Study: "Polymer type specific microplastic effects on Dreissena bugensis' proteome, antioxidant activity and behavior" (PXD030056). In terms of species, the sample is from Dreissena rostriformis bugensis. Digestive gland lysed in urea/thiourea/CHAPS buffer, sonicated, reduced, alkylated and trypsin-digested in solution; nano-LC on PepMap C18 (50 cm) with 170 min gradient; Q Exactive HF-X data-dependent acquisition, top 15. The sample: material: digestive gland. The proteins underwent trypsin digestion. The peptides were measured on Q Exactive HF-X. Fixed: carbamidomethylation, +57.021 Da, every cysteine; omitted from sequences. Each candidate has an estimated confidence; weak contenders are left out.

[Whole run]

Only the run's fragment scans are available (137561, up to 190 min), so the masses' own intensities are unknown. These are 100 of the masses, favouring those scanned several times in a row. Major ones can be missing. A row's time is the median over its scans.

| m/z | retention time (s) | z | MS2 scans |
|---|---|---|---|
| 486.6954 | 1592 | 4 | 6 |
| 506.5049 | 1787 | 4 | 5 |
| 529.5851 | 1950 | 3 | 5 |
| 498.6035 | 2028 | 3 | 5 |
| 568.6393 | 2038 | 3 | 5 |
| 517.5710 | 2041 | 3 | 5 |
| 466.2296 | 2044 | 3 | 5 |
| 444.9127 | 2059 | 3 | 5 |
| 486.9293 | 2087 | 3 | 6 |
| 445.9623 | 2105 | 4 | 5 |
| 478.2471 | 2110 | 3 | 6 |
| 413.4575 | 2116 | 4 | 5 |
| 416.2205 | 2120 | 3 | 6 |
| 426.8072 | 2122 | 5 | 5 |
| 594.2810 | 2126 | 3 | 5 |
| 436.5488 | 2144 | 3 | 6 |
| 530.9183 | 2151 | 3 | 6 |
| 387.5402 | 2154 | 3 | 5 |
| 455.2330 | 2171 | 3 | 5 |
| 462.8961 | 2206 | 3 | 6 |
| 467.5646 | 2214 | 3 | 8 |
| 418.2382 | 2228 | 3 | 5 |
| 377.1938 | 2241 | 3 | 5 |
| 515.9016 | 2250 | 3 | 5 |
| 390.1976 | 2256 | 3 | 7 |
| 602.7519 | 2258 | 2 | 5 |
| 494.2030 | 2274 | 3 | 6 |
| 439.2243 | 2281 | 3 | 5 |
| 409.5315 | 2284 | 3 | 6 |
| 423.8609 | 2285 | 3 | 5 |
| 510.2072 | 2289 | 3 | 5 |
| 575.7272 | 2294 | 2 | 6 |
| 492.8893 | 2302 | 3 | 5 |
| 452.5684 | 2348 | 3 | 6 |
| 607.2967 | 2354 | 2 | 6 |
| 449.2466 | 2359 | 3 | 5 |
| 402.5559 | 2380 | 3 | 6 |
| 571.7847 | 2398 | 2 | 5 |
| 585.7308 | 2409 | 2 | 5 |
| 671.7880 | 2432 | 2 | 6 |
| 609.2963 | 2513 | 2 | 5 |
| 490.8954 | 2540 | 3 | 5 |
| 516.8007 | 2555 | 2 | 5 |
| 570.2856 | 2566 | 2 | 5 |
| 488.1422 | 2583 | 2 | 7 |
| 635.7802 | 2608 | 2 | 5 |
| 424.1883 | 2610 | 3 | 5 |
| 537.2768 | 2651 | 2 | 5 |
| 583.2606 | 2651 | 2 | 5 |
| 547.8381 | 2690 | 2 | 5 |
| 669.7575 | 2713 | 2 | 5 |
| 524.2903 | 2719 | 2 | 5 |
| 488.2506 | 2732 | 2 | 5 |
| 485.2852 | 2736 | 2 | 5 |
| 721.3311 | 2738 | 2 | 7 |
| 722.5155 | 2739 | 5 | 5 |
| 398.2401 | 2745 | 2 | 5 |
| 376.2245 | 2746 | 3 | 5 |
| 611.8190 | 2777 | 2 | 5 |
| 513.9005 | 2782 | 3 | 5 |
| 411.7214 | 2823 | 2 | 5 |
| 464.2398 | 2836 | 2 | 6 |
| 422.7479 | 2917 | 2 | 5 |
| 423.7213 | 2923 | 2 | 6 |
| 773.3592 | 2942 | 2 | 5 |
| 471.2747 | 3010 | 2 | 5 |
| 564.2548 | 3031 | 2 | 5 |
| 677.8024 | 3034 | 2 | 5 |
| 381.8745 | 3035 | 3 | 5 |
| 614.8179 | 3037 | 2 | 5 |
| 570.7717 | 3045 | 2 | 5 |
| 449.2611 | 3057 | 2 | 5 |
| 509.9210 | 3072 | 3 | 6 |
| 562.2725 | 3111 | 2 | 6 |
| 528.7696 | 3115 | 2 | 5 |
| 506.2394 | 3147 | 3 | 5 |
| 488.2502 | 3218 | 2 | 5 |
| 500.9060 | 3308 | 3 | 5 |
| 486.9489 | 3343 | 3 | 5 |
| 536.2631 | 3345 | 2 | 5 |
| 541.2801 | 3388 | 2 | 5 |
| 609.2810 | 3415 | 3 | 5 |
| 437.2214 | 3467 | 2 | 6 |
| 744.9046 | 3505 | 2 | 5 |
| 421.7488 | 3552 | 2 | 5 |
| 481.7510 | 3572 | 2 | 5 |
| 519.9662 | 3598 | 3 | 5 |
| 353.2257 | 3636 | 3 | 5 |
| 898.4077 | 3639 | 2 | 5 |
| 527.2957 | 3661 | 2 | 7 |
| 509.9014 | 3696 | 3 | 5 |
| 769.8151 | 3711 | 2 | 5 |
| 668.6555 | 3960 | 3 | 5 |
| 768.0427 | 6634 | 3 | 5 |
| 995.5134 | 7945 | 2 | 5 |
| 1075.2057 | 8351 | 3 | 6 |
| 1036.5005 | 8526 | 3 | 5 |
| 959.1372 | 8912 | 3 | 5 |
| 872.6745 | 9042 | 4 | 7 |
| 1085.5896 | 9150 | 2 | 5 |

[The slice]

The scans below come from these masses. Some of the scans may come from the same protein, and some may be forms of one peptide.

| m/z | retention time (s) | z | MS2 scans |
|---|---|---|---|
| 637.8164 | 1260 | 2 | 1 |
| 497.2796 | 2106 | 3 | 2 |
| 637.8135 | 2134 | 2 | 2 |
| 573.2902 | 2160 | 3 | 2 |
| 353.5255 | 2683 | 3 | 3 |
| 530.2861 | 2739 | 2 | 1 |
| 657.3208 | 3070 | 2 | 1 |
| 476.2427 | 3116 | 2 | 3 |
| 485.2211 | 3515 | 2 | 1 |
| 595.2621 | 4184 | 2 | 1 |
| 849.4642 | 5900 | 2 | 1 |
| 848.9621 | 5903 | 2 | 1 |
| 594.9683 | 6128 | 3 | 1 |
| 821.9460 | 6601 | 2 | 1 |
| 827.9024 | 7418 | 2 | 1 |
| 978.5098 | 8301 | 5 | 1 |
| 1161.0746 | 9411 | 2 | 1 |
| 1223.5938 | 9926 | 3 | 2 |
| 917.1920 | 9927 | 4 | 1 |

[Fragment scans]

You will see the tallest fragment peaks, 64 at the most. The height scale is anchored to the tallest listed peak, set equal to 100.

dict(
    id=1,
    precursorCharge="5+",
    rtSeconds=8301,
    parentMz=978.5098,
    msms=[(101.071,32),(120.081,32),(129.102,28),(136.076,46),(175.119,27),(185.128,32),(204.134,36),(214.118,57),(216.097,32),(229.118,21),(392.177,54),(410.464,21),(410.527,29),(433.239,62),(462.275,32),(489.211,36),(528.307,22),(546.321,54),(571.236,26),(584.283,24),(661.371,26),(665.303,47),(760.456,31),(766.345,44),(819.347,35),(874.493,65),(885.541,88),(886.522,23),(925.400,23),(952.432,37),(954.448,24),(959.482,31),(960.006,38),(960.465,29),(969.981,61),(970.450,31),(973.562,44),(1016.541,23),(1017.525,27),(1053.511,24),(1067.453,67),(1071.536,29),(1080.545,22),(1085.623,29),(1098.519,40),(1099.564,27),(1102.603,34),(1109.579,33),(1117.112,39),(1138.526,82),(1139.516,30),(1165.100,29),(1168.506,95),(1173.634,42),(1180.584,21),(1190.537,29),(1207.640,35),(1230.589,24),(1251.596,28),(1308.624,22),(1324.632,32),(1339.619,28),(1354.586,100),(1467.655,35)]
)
Peak labels: nothing assigned
ID: unknown

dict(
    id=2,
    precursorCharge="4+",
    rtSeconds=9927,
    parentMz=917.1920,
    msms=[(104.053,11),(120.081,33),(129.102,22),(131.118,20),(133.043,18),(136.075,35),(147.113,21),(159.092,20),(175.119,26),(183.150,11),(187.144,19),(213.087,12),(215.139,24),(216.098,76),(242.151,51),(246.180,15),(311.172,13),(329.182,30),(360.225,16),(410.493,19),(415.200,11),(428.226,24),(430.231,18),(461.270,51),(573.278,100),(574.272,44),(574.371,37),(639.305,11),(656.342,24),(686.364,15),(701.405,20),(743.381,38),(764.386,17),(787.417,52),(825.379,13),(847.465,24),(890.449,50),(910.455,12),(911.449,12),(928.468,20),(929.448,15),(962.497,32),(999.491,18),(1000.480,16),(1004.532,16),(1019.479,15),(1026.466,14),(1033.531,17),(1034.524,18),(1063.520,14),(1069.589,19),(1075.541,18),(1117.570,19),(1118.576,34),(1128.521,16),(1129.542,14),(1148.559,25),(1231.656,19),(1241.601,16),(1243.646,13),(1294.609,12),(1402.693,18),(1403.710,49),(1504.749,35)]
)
Peak labels: y1 +K 147.113, y2 +V 246.180, y3 +N 360.225, y4 +T 461.270, y7 +CIL 847.465, y8 +D 962.497, y9 +A 1033.531, y10 +D 1148.559, b2 +IQ 242.151, b3 +W 428.226, b5 +LD 656.342, b7 +LC 929.448, b15 2+ 928.468, y1-H2O 129.102, b5-NH3 639.305, b7-H2O 911.449, b8-NH3 1026.466, internal LTN-H2O 311.172, internal LTN 329.182, immonium F 120.081, immonium C(cam) 133.043, immonium Y 136.075, immonium W 159.092
ID: IQWLDLCNPPDVYKIDFPDSTDADCILTNVK (strong)
Source protein: Uncharacterized protein (DPMN_097163, A0A9D4LA25, Dreissena polymorpha)

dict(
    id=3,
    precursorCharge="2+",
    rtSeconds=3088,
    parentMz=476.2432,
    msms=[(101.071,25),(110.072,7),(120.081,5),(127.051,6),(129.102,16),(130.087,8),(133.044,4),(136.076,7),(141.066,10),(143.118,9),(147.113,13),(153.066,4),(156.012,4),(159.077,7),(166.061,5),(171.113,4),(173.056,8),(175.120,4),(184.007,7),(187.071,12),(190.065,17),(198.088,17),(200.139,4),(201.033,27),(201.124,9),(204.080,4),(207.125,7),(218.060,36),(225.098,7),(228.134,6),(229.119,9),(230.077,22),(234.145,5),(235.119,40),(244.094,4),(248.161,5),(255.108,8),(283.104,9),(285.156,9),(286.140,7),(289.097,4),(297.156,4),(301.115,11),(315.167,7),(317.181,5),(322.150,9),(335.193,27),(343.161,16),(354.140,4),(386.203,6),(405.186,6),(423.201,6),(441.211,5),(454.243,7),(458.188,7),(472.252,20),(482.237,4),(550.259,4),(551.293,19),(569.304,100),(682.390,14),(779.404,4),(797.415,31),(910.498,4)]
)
Peak labels: nothing assigned
ID: no reliable match

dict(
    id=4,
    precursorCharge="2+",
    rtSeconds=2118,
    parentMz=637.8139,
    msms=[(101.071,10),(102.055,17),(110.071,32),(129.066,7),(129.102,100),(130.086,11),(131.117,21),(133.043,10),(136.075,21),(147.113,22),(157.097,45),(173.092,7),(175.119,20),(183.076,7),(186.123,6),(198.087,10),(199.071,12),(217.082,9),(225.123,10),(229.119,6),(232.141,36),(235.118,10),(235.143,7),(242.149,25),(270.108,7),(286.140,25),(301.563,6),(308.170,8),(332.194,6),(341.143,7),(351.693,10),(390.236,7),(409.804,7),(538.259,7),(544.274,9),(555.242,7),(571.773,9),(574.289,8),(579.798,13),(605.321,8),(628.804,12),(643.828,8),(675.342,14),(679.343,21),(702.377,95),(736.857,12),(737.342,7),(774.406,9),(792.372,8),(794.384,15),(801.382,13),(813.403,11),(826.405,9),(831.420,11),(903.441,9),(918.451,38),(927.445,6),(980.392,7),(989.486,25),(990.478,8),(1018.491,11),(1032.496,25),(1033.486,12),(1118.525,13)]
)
Peak labels: y1 +K 147.113, y4 +GSV 390.236, y6 +SQ 605.321, y7 +P 702.377, y7 2+ 351.693, y8 +E 831.420, y9 +S 918.451, y10 +A 989.486, y11 +E 1118.525, b2 +GV 157.097, b3 +E 286.140, y1-NH3 130.086, y8-H2O 813.403, b6-H2O 555.242, a2 129.102, precursor-H2O 2+ 628.804, internal SE-H2O 199.071, internal SE 217.082, internal VE 229.119, immonium Q 101.071, immonium E 102.055
ID: GVEASEPSQGSVK (very strong)
Source protein: Uncharacterized protein (DPMN_073948, A0A9D4BMU9, Dreissena polymorpha)

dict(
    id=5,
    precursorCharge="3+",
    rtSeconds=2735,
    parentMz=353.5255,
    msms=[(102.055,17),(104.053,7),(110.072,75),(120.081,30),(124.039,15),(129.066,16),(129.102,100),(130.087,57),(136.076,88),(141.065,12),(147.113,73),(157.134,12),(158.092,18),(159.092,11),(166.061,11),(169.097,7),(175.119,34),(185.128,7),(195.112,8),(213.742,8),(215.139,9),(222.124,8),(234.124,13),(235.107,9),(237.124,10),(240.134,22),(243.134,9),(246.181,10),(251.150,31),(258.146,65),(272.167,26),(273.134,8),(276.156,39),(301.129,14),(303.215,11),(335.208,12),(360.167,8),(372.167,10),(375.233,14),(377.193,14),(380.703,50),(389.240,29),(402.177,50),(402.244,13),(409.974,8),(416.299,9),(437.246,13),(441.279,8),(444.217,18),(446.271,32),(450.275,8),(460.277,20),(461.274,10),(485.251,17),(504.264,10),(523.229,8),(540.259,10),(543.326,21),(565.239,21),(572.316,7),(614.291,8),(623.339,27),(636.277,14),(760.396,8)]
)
Peak labels: y1 +K 147.113, y2 +E 276.156, y3 +I 389.240, y4 +A 460.277, y5 +Y 623.339, y6 +H 760.396, y6 2+ 380.703, y7 2+ +L 437.246, y1-H2O 129.102, y1-NH3 130.087, y2-H2O 258.146, a2 158.092, internal AL-CO 157.134, internal AL 185.128, internal IE-CO 215.139, internal YA 235.107, internal IE 243.134, internal LH 251.150, internal HY-CO 273.134, internal HY 301.129, internal HYA 372.167, internal ALHY 485.251, immonium E 102.055, immonium H 110.072, immonium Y 136.076
ID: NALHYAIEK (very strong)
Source protein: Uncharacterized protein (DPMN_097163, A0A9D4LA25, Dreissena polymorpha)

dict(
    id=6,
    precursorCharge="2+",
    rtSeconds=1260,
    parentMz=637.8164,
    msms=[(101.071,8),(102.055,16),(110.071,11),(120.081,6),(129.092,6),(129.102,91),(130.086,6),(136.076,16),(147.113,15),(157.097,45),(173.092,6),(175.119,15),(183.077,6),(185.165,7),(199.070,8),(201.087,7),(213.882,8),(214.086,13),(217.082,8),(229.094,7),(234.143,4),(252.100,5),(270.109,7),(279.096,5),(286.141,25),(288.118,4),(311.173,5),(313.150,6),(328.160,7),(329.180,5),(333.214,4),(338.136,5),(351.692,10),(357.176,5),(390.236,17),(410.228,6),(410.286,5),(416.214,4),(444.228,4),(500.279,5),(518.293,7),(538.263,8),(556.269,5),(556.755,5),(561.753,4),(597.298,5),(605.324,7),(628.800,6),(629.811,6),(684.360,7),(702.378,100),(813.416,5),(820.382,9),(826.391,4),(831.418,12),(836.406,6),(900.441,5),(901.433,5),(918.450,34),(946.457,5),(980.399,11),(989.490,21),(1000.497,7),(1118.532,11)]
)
The same precursor as scan 4, but 14 min earlier. Shared peaks include scan 4's y4, y6, y7, y7 2+, y8, y9, y10 and y11.
Peak labels: y1 +K 147.113, y3 +SV 333.214, y4 +G 390.236, y5 +Q 518.293, y6 +S 605.324, y7 +P 702.378, y7 2+ 351.692, y8 +E 831.418, y8 2+ 416.214, y9 +S 918.450, y10 +A 989.490, y11 +E 1118.532, b2 +GV 157.097, b3 +E 286.141, b4 +A 357.176, y1-NH3 130.086, y5-H2O 500.279, y7-H2O 684.360, y8-H2O 813.416, y9-H2O 900.441, y9-NH3 901.433, a2 129.102, a4 329.180, internal EA-CO 173.092, internal EA-H2O 183.077, internal SE-H2O 199.070, internal EA 201.087, internal SE 217.082, internal EAS-H2O 270.109, internal EAS 288.118, internal PSQ 313.150, internal PSQGSV 556.269, immonium Q 101.071, immonium E 102.055
ID: GVEASEPSQGSVK (very strong)
Source protein: Uncharacterized protein (DPMN_073948, A0A9D4BMU9, Dreissena polymorpha)

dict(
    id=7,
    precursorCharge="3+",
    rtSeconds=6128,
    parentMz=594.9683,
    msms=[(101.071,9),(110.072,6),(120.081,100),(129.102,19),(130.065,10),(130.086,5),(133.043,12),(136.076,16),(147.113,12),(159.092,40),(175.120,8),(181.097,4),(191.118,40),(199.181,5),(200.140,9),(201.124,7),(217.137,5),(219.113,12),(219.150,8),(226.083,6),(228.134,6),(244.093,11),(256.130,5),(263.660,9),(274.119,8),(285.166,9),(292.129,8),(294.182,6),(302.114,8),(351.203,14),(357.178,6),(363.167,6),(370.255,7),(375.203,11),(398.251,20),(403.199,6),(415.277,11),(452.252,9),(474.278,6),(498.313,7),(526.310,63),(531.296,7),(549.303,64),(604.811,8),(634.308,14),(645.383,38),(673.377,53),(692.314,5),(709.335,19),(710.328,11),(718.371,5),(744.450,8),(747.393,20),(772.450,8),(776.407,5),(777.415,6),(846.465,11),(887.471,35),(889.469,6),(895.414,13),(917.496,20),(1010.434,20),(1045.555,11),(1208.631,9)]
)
Peak labels: y1 +K 147.113, y4 +GNR 474.278, y5 +C 634.308, y6 +L 747.393, y7 +V 846.465, y8 +A 917.496, y9 +Q 1045.555, y10 +Y 1208.631, y10 2+ 604.811, y12 2+ +NI 718.371, b2 +AF 219.113, y1-H2O 129.102, y1-NH3 130.086, a2 191.118, internal ENI 357.178, internal YQA 363.167, immonium Q 101.071, immonium F 120.081, immonium C(cam) 133.043, immonium Y 136.076
ID: AFENIYQAVLCGNRK (very strong)
Source protein: Uncharacterized protein (DPMN_097163, A0A9D4LA25, Dreissena polymorpha)
Looks chimeric with: RQIQFVDWCPTGFK, charge 3, m/z 594.63; its peaks: b2 285.166, y2 294.182, y3 351.203, b3 398.251, y4 452.252, b4 526.310, y5 549.303, b5 673.377, y6 709.335, b6 772.450, b7 887.471, y7 895.414, y8 1010.434

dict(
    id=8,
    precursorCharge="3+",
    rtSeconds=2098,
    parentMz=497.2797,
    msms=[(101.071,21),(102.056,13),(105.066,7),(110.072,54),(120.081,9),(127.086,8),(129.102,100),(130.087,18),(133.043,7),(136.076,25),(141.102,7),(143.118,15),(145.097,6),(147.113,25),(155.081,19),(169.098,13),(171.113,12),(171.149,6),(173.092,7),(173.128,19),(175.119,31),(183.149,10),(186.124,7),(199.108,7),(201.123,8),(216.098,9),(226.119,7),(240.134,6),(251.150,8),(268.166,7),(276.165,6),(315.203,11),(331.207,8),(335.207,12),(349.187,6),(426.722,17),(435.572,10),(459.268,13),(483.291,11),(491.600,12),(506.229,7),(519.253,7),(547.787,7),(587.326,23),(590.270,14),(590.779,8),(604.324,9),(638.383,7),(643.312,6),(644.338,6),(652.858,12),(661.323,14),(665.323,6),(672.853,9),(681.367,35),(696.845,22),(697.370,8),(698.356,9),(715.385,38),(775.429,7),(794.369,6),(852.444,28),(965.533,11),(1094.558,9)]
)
Peak labels: y1 +R 175.119, y3 +GV 331.207, y4 +Q 459.268, y5 +Q 587.326, y6 +Q 715.385, y7 +H 852.444, y7 2+ 426.722, y8 +L 965.533, y9 +E 1094.558, y9 2+ 547.787, y10 2+ +L 604.324, y11 2+ +P 652.858, y11 3+ 435.572, y12 2+ +G 681.367, b2 +KG 186.124, b6 638.383, y6-NH3 698.356, y11-NH3 2+ 644.338, y12-NH3 2+ 672.853, b2-NH3 169.098, precursor-NH3 3+ 491.600, internal GPL 268.166, immonium Q 101.071, immonium E 102.056, immonium H 110.072
ID: KGPLELHQQQGVR (very strong)
Source protein: Uncharacterized protein (DPMN_073948, A0A9D4BMU9, Dreissena polymorpha)

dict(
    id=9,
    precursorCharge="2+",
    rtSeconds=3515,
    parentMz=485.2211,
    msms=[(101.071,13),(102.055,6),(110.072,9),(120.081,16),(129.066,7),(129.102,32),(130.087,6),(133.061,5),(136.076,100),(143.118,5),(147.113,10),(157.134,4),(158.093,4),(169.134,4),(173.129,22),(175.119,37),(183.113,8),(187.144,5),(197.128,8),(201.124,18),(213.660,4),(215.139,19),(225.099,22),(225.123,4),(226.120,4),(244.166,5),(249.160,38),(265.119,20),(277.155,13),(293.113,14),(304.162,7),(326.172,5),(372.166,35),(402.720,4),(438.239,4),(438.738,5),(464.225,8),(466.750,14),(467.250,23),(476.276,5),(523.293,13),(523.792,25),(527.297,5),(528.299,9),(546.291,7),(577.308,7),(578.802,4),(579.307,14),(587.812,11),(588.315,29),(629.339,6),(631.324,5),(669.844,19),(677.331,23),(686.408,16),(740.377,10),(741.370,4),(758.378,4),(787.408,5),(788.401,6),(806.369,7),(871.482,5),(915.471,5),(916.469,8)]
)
Peak labels: y1 +R 175.119, y2 +E 304.162, y4 +LE 546.291, y5 +M 677.331, y6 +E 806.369, b2 +YE 293.113, y1-NH3 158.093, a2 265.119, immonium E 102.055, immonium Y 136.076
ID: YEMLEER (very strong)
Source protein: Uncharacterized protein (DPMN_073948, A0A9D4BMU9, Dreissena polymorpha)

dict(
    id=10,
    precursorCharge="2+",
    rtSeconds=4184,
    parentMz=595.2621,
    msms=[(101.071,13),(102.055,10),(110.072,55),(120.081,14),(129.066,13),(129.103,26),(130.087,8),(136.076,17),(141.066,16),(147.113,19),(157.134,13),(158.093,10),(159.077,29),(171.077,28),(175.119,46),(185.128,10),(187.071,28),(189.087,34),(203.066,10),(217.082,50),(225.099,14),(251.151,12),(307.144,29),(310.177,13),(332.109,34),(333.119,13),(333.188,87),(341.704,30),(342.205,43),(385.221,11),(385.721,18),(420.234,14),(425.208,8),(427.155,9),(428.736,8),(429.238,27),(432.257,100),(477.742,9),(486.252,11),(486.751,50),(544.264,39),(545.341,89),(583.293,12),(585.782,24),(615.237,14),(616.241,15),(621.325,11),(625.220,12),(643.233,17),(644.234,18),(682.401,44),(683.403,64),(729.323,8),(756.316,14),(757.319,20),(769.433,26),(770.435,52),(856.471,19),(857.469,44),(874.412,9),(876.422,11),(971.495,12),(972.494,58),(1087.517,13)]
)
Peak labels: y1 +K 147.113, y2 +C 307.144, y3 +L 420.234, y4 +Y 583.293, y7 +GSF 874.412, b2 +GE 187.071, y1-H2O 129.103, y1-NH3 130.087, a2 159.077, immonium E 102.055, immonium F 120.081, immonium Y 136.076
ID: GEEGSFYLCK (strong)
Source protein: Uncharacterized protein (DPMN_097163, A0A9D4LA25, Dreissena polymorpha)

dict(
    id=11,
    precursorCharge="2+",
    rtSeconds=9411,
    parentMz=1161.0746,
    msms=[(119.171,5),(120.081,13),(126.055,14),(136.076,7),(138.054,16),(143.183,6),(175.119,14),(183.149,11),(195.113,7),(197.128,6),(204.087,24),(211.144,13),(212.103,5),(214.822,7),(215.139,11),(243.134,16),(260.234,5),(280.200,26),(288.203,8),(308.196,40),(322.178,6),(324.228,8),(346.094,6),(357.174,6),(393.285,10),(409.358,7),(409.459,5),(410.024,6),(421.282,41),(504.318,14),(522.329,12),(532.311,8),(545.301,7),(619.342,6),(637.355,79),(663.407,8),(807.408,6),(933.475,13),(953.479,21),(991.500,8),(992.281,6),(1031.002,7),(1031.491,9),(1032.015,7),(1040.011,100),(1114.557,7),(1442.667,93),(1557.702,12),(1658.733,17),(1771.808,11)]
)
Peak labels: nothing assigned
ID: no reliable match

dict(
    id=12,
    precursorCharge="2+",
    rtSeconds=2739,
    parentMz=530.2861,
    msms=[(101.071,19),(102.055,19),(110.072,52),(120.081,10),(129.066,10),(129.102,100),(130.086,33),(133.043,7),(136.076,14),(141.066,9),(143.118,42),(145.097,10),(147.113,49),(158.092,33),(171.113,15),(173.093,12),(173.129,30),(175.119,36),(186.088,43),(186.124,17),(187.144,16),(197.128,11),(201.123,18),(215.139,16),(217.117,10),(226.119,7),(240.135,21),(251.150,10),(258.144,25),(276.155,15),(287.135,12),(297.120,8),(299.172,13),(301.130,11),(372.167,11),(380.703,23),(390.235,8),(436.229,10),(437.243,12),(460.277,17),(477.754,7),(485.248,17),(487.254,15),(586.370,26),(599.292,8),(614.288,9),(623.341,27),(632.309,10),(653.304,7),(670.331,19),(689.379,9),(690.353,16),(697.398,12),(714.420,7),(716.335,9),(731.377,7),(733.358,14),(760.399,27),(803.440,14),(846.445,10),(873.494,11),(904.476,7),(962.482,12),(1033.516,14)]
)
Peak labels: y1 +K 147.113, y2 +E 276.155, y4 +AI 460.277, y5 +Y 623.341, y6 +H 760.399, y6 2+ 380.703, y7 2+ +L 437.243, b2 +NA 186.088, b3 +L 299.172, b4 +H 436.229, b5 +Y 599.292, b6 +A 670.331, y1-H2O 129.102, y1-NH3 130.086, y2-H2O 258.144, b6-NH3 653.304, a2 158.092, internal HYA 372.167, internal ALHY 485.248, immonium E 102.055, immonium H 110.072, immonium Y 136.076
ID: NALHYAIEK via the M+1 peak (very strong)
Source protein: Uncharacterized protein (DPMN_097163, A0A9D4LA25, Dreissena polymorpha)

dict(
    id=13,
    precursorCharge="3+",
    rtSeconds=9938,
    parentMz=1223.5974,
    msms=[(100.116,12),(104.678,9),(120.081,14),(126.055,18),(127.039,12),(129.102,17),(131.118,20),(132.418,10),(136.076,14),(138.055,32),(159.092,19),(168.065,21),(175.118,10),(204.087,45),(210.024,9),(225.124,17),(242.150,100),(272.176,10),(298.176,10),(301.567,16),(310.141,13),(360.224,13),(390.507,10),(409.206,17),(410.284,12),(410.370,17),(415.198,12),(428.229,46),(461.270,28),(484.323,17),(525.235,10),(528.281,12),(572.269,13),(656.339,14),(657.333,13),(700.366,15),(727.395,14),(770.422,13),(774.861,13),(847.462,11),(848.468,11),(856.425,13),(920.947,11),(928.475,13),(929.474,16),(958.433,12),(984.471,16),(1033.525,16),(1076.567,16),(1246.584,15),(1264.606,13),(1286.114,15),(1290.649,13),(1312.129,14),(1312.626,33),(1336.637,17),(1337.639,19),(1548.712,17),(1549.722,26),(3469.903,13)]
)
Peak labels: y3 +NVK 360.224, y4 +T 461.270, y7 +CIL 847.462, y9 +AD 1033.525, y12 +STD 1336.637, y14 +PD 1548.712, y14 2+ 774.861, y23 2+ 1312.129, b2 +IQ 242.150, b3 +W 428.229, b5 +LD 656.339, b15 2+ 928.475, y1-H2O 129.102, b2-NH3 225.124, internal PPD 310.141, internal PPDV 409.206, internal WLD 415.198, internal WLDL 528.281, internal PPDVY 572.269, internal PPDVYK 700.366, immonium F 120.081, immonium Y 136.076, immonium W 159.092, y7 iso1 848.468, y23 2+ iso1 1312.626, y12 iso1 1337.639, y14 iso1 1549.722
ID: IQWLDLCNPPDVYKIDFPDSTDADCILTNVK via the M+3 peak (strong)
Source protein: Uncharacterized protein (DPMN_097163, A0A9D4LA25, Dreissena polymorpha)

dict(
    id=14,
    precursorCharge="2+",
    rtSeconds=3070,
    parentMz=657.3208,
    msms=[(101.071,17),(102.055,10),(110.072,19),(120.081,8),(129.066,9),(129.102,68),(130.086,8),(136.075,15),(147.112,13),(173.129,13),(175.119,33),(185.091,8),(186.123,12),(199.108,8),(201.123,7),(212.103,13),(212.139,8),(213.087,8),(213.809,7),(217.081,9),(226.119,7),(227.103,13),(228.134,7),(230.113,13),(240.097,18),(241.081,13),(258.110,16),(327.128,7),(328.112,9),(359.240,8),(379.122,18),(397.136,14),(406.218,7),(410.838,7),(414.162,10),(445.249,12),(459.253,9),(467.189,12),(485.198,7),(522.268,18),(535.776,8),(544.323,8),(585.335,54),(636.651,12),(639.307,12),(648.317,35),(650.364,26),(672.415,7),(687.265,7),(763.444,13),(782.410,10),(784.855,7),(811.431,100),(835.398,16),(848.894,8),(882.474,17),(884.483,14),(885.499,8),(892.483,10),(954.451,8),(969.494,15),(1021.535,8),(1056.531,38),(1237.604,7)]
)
Peak labels: y1 +R 175.119, y3 +AL 359.240, y5 +PE 585.335, y7 +PE 811.431, y7 2+ 406.218, y8 +A 882.474, y9 +S 969.494, y10 +S 1056.531, b2 +QE 258.110, b2-H2O 240.097, b2-NH3 241.081, b3-H2O 327.128, b3-NH3 328.112, b4-H2O 414.162, b5-H2O 485.198, a1 101.071, a2 230.113, precursor-H2O 2+ 648.317, internal PE-CO 199.108, internal ES 217.081, internal PE 227.103, immonium E 102.055
ID: QESSAPEPEALR (very strong)
Source protein: Uncharacterized protein (DPMN_073948, A0A9D4BMU9, Dreissena polymorpha)

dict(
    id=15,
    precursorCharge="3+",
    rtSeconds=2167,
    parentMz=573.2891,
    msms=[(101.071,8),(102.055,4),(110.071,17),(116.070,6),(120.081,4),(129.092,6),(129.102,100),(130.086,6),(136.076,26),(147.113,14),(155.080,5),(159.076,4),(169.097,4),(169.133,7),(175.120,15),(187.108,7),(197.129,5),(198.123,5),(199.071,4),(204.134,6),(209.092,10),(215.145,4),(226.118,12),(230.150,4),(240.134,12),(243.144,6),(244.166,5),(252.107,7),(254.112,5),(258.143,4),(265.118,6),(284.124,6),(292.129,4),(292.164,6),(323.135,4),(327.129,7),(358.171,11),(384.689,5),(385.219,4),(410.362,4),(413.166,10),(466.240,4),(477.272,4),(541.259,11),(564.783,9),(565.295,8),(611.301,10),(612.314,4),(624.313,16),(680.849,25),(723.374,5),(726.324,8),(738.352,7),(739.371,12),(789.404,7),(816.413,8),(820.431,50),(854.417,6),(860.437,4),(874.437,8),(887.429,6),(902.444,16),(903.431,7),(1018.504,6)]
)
Peak labels: nothing assigned
ID: none found

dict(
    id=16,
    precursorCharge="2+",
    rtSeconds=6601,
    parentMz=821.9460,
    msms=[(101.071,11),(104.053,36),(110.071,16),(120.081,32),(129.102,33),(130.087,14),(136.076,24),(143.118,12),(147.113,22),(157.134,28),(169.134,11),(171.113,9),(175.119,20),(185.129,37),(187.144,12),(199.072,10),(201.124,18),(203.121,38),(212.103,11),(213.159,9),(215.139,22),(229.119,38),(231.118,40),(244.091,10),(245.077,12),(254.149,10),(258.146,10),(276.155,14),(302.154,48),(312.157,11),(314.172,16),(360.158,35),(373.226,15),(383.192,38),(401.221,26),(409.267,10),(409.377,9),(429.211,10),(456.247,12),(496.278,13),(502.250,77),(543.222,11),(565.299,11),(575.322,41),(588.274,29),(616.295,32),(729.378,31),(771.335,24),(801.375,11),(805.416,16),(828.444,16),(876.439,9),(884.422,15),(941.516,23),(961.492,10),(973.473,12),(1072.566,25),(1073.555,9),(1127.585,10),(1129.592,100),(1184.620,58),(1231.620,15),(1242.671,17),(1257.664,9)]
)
Peak labels: y1 +K 147.113, y5 575.322, y7 +TE 805.416, y8 +A 876.439, y10 +PV 1072.566, y11 +G 1129.592, y11 2+ 565.299, y12 +L 1242.671, b2 +MV 231.118, b3 +A 302.154, b4 +V 401.221, y1-H2O 129.102, y1-NH3 130.087, y3-H2O 373.226, a2 203.121, internal GPV 254.149, immonium M 104.053
ID: MVAVLGPVATEPSMIK (very strong)
Source protein: Uncharacterized protein (DPMN_073948, A0A9D4BMU9, Dreissena polymorpha)

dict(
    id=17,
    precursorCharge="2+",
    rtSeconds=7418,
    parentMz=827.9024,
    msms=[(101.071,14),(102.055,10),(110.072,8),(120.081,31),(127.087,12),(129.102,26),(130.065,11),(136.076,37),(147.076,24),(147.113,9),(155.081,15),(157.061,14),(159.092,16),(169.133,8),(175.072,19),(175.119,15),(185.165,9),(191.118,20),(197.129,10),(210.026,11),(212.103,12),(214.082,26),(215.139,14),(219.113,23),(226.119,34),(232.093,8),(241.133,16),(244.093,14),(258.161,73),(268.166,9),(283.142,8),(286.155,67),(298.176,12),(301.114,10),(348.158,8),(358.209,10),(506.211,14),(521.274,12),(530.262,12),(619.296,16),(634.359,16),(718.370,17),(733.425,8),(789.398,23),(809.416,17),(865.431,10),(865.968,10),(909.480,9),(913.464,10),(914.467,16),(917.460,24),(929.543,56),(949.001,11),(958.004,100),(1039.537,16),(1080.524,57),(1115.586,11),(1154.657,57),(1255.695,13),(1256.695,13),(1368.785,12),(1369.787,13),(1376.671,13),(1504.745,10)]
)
Against scan 7, this peptide measures about 128.09 Da lighter. Shared peaks include that scan's b2. Shifted by that mass: scan 7's y5 to 506.211 (y4 here), y6 to 619.296 (y5 here), y7 to 718.370 (y6 here), y8 to 789.398 (y7 here), y9 to 917.460 (y8 here).
Peak labels: y1 +R 175.119, y4 +CGN 506.211, y5 +L 619.296, y6 +V 718.370, y7 +A 789.398, y8 +Q 917.460, y9 +Y 1080.524, b2 +AF 219.113, b3 +E 348.158, a2 191.118, immonium Q 101.071, immonium E 102.055, immonium F 120.081, immonium Y 136.076
ID: AFENIYQAVLCGNR (very strong)
Source protein: Uncharacterized protein (DPMN_097163, A0A9D4LA25, Dreissena polymorpha)

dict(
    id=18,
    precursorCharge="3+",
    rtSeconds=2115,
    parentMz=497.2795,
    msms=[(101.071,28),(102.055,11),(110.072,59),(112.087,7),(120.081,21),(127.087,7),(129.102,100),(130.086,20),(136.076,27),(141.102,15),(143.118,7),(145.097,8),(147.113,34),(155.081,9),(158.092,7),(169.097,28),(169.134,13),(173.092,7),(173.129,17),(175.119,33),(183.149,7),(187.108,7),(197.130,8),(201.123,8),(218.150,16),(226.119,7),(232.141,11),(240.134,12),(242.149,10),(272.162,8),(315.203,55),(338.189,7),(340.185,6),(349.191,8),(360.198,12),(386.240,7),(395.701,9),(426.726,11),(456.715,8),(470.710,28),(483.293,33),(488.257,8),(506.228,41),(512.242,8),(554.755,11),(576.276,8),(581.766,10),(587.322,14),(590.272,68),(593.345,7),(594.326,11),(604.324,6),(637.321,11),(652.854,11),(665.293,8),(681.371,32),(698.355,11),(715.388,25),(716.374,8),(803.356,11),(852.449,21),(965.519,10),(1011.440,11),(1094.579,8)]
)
The same precursor as scan 8 and at about the same time. Shared peaks include scan 8's y6, y7, y7 2+, y8, y9, y10 2+, y11 2+ and y12 2+.
Peak labels: y1 +R 175.119, y5 587.322, y6 +Q 715.388, y7 +H 852.449, y7 2+ 426.726, y8 +L 965.519, y9 +E 1094.579, y10 2+ +L 604.324, y11 2+ +P 652.854, y12 2+ +G 681.371, y1-NH3 158.092, y6-NH3 698.355, b2-NH3 169.097, internal PLE 340.185, immonium Q 101.071, immonium E 102.055, immonium H 110.072, immonium R-NH3 112.087
ID: KGPLELHQQQGVR (very strong)
Source protein: Uncharacterized protein (DPMN_073948, A0A9D4BMU9, Dreissena polymorpha)

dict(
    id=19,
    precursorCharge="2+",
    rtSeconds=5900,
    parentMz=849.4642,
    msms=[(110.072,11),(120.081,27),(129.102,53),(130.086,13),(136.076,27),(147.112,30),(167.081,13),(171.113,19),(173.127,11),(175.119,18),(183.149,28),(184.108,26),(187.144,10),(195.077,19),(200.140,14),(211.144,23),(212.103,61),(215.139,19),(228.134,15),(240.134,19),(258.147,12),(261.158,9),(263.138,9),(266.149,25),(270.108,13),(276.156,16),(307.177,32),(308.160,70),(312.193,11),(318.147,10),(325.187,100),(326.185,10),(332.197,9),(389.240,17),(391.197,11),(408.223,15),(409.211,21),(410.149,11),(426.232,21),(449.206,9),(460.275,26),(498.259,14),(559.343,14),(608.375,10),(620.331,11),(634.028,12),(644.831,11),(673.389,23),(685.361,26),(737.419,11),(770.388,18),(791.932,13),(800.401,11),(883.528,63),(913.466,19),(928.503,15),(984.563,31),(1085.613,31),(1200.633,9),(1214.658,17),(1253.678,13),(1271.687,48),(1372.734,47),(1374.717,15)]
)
Peak labels: y1 +K 147.112, y2 +E 276.156, y3 +L 389.240, y4 +A 460.275, y5 +V 559.343, y6 +N 673.389, y8 +PI 883.528, y9 +T 984.563, y10 +T 1085.613, y11 +E 1214.658, y12 +G 1271.687, y13 +T 1372.734, y15 2+ +PL 791.932, b2 +NP 212.103, b3 +L 325.187, b4 +T 426.232, y1-H2O 129.102, y1-NH3 130.086, y2-H2O 258.147, y12-H2O 1253.678, b2-NH3 195.077, b3-H2O 307.177, b3-NH3 308.160, b4-H2O 408.223, b4-NH3 409.211, a2 184.108, internal VA 171.113, internal PL-CO 183.149, internal LT-CO 187.144, internal IN-CO 200.140, internal PL 211.144, internal LT 215.139, internal IN 228.134, internal PLT 312.193, internal PINVAL 608.375
ID: NPLTGETTPINVALEK via the M+1 peak (very strong)
Source protein: Uncharacterized protein (DPMN_073948, A0A9D4BMU9, Dreissena polymorpha)

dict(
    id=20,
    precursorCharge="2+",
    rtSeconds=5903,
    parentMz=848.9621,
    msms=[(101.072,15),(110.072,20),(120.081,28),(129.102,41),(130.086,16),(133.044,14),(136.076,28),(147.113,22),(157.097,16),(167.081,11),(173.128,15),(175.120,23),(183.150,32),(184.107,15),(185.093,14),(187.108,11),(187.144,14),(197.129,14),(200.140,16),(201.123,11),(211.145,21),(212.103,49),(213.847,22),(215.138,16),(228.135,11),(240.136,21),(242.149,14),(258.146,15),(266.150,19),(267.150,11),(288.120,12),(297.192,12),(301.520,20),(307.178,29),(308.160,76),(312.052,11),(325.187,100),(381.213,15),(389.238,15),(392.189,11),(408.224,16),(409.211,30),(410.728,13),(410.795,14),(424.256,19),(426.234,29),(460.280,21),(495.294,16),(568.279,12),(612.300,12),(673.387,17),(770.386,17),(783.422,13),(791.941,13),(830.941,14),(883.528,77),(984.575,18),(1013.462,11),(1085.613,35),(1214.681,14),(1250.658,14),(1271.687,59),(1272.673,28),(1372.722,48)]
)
Peak labels: y1 +K 147.113, y3 +LE 389.238, y4 +A 460.280, y6 +NV 673.387, y8 +PI 883.528, y9 +T 984.575, y10 +T 1085.613, y11 +E 1214.681, y12 +G 1271.687, y13 +T 1372.722, y15 2+ +PL 791.941, b2 +NP 212.103, b3 +L 325.187, b4 +T 426.234, b6 +GE 612.300, y1-H2O 129.102, y1-NH3 130.086, y2-H2O 258.146, y15-NH3 2+ 783.422, b3-H2O 307.178, b3-NH3 308.160, b4-H2O 408.224, b4-NH3 409.211, a2 184.107, a3 297.192, internal PL-CO 183.150, internal LT-CO 187.144, internal LT-H2O 197.129, internal IN-CO 200.140, internal PL 211.145, internal LT 215.138, internal IN 228.135, internal TGE 288.120, internal PINV 424.256, internal PINVA 495.294
ID: NPLTGETTPINVALEK (very strong)
Source protein: Uncharacterized protein (DPMN_073948, A0A9D4BMU9, Dreissena polymorpha)

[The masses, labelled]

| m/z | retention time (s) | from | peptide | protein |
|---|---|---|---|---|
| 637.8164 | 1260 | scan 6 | GVEASEPSQGSVK | Uncharacterized protein (A0A9D4BMU9) |
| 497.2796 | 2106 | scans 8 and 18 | KGPLELHQQQGVR | Uncharacterized protein (A0A9D4BMU9) |
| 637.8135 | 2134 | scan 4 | GVEASEPSQGSVK | Uncharacterized protein (A0A9D4BMU9) |
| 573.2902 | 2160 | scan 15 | unknown | - |
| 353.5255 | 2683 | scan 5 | NALHYAIEK | Uncharacterized protein (A0A9D4LA25) |
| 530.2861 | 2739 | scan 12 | NALHYAIEK via the M+1 peak | Uncharacterized protein (A0A9D4LA25) |
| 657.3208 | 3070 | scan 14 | QESSAPEPEALR | Uncharacterized protein (A0A9D4BMU9) |
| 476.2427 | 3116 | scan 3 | unknown | - |
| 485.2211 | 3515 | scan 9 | YEMLEER | Uncharacterized protein (A0A9D4BMU9) |
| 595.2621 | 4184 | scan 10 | GEEGSFYLCK | Uncharacterized protein (A0A9D4LA25) |
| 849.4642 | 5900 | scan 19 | NPLTGETTPINVALEK via the M+1 peak | Uncharacterized protein (A0A9D4BMU9) |
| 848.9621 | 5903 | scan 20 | NPLTGETTPINVALEK | Uncharacterized protein (A0A9D4BMU9) |
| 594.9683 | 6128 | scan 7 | AFENIYQAVLCGNRK | Uncharacterized protein (A0A9D4LA25) |
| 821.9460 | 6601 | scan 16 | MVAVLGPVATEPSMIK | Uncharacterized protein (A0A9D4BMU9) |
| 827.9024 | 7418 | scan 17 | AFENIYQAVLCGNR | Uncharacterized protein (A0A9D4LA25) |
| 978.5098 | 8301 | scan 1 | unknown | - |
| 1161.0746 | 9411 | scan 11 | unknown | - |
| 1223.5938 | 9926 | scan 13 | IQWLDLCNPPDVYKIDFPDSTDADCILTNVK via the M+3 peak | Uncharacterized protein (A0A9D4LA25) |
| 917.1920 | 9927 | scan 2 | IQWLDLCNPPDVYKIDFPDSTDADCILTNVK | Uncharacterized protein (A0A9D4LA25) |

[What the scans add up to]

- Scans 2, 5, 7, 10, 12, 13 and 17: 5 peptides of Uncharacterized protein (DPMN_097163, A0A9D4LA25, Dreissena polymorpha). These scans cover residues 94-103, 117-147, 326-334 and 444-458 of its 613 residues.
- Scans 4, 6, 8, 9, 14, 16, 18, 19 and 20: 6 peptides of Uncharacterized protein (DPMN_073948, A0A9D4BMU9, Dreissena polymorpha). These scans cover residues 156-168, 455-470, 629-641, 3306-3317, 3764-3770 and 3915-3930 of its 4158 residues.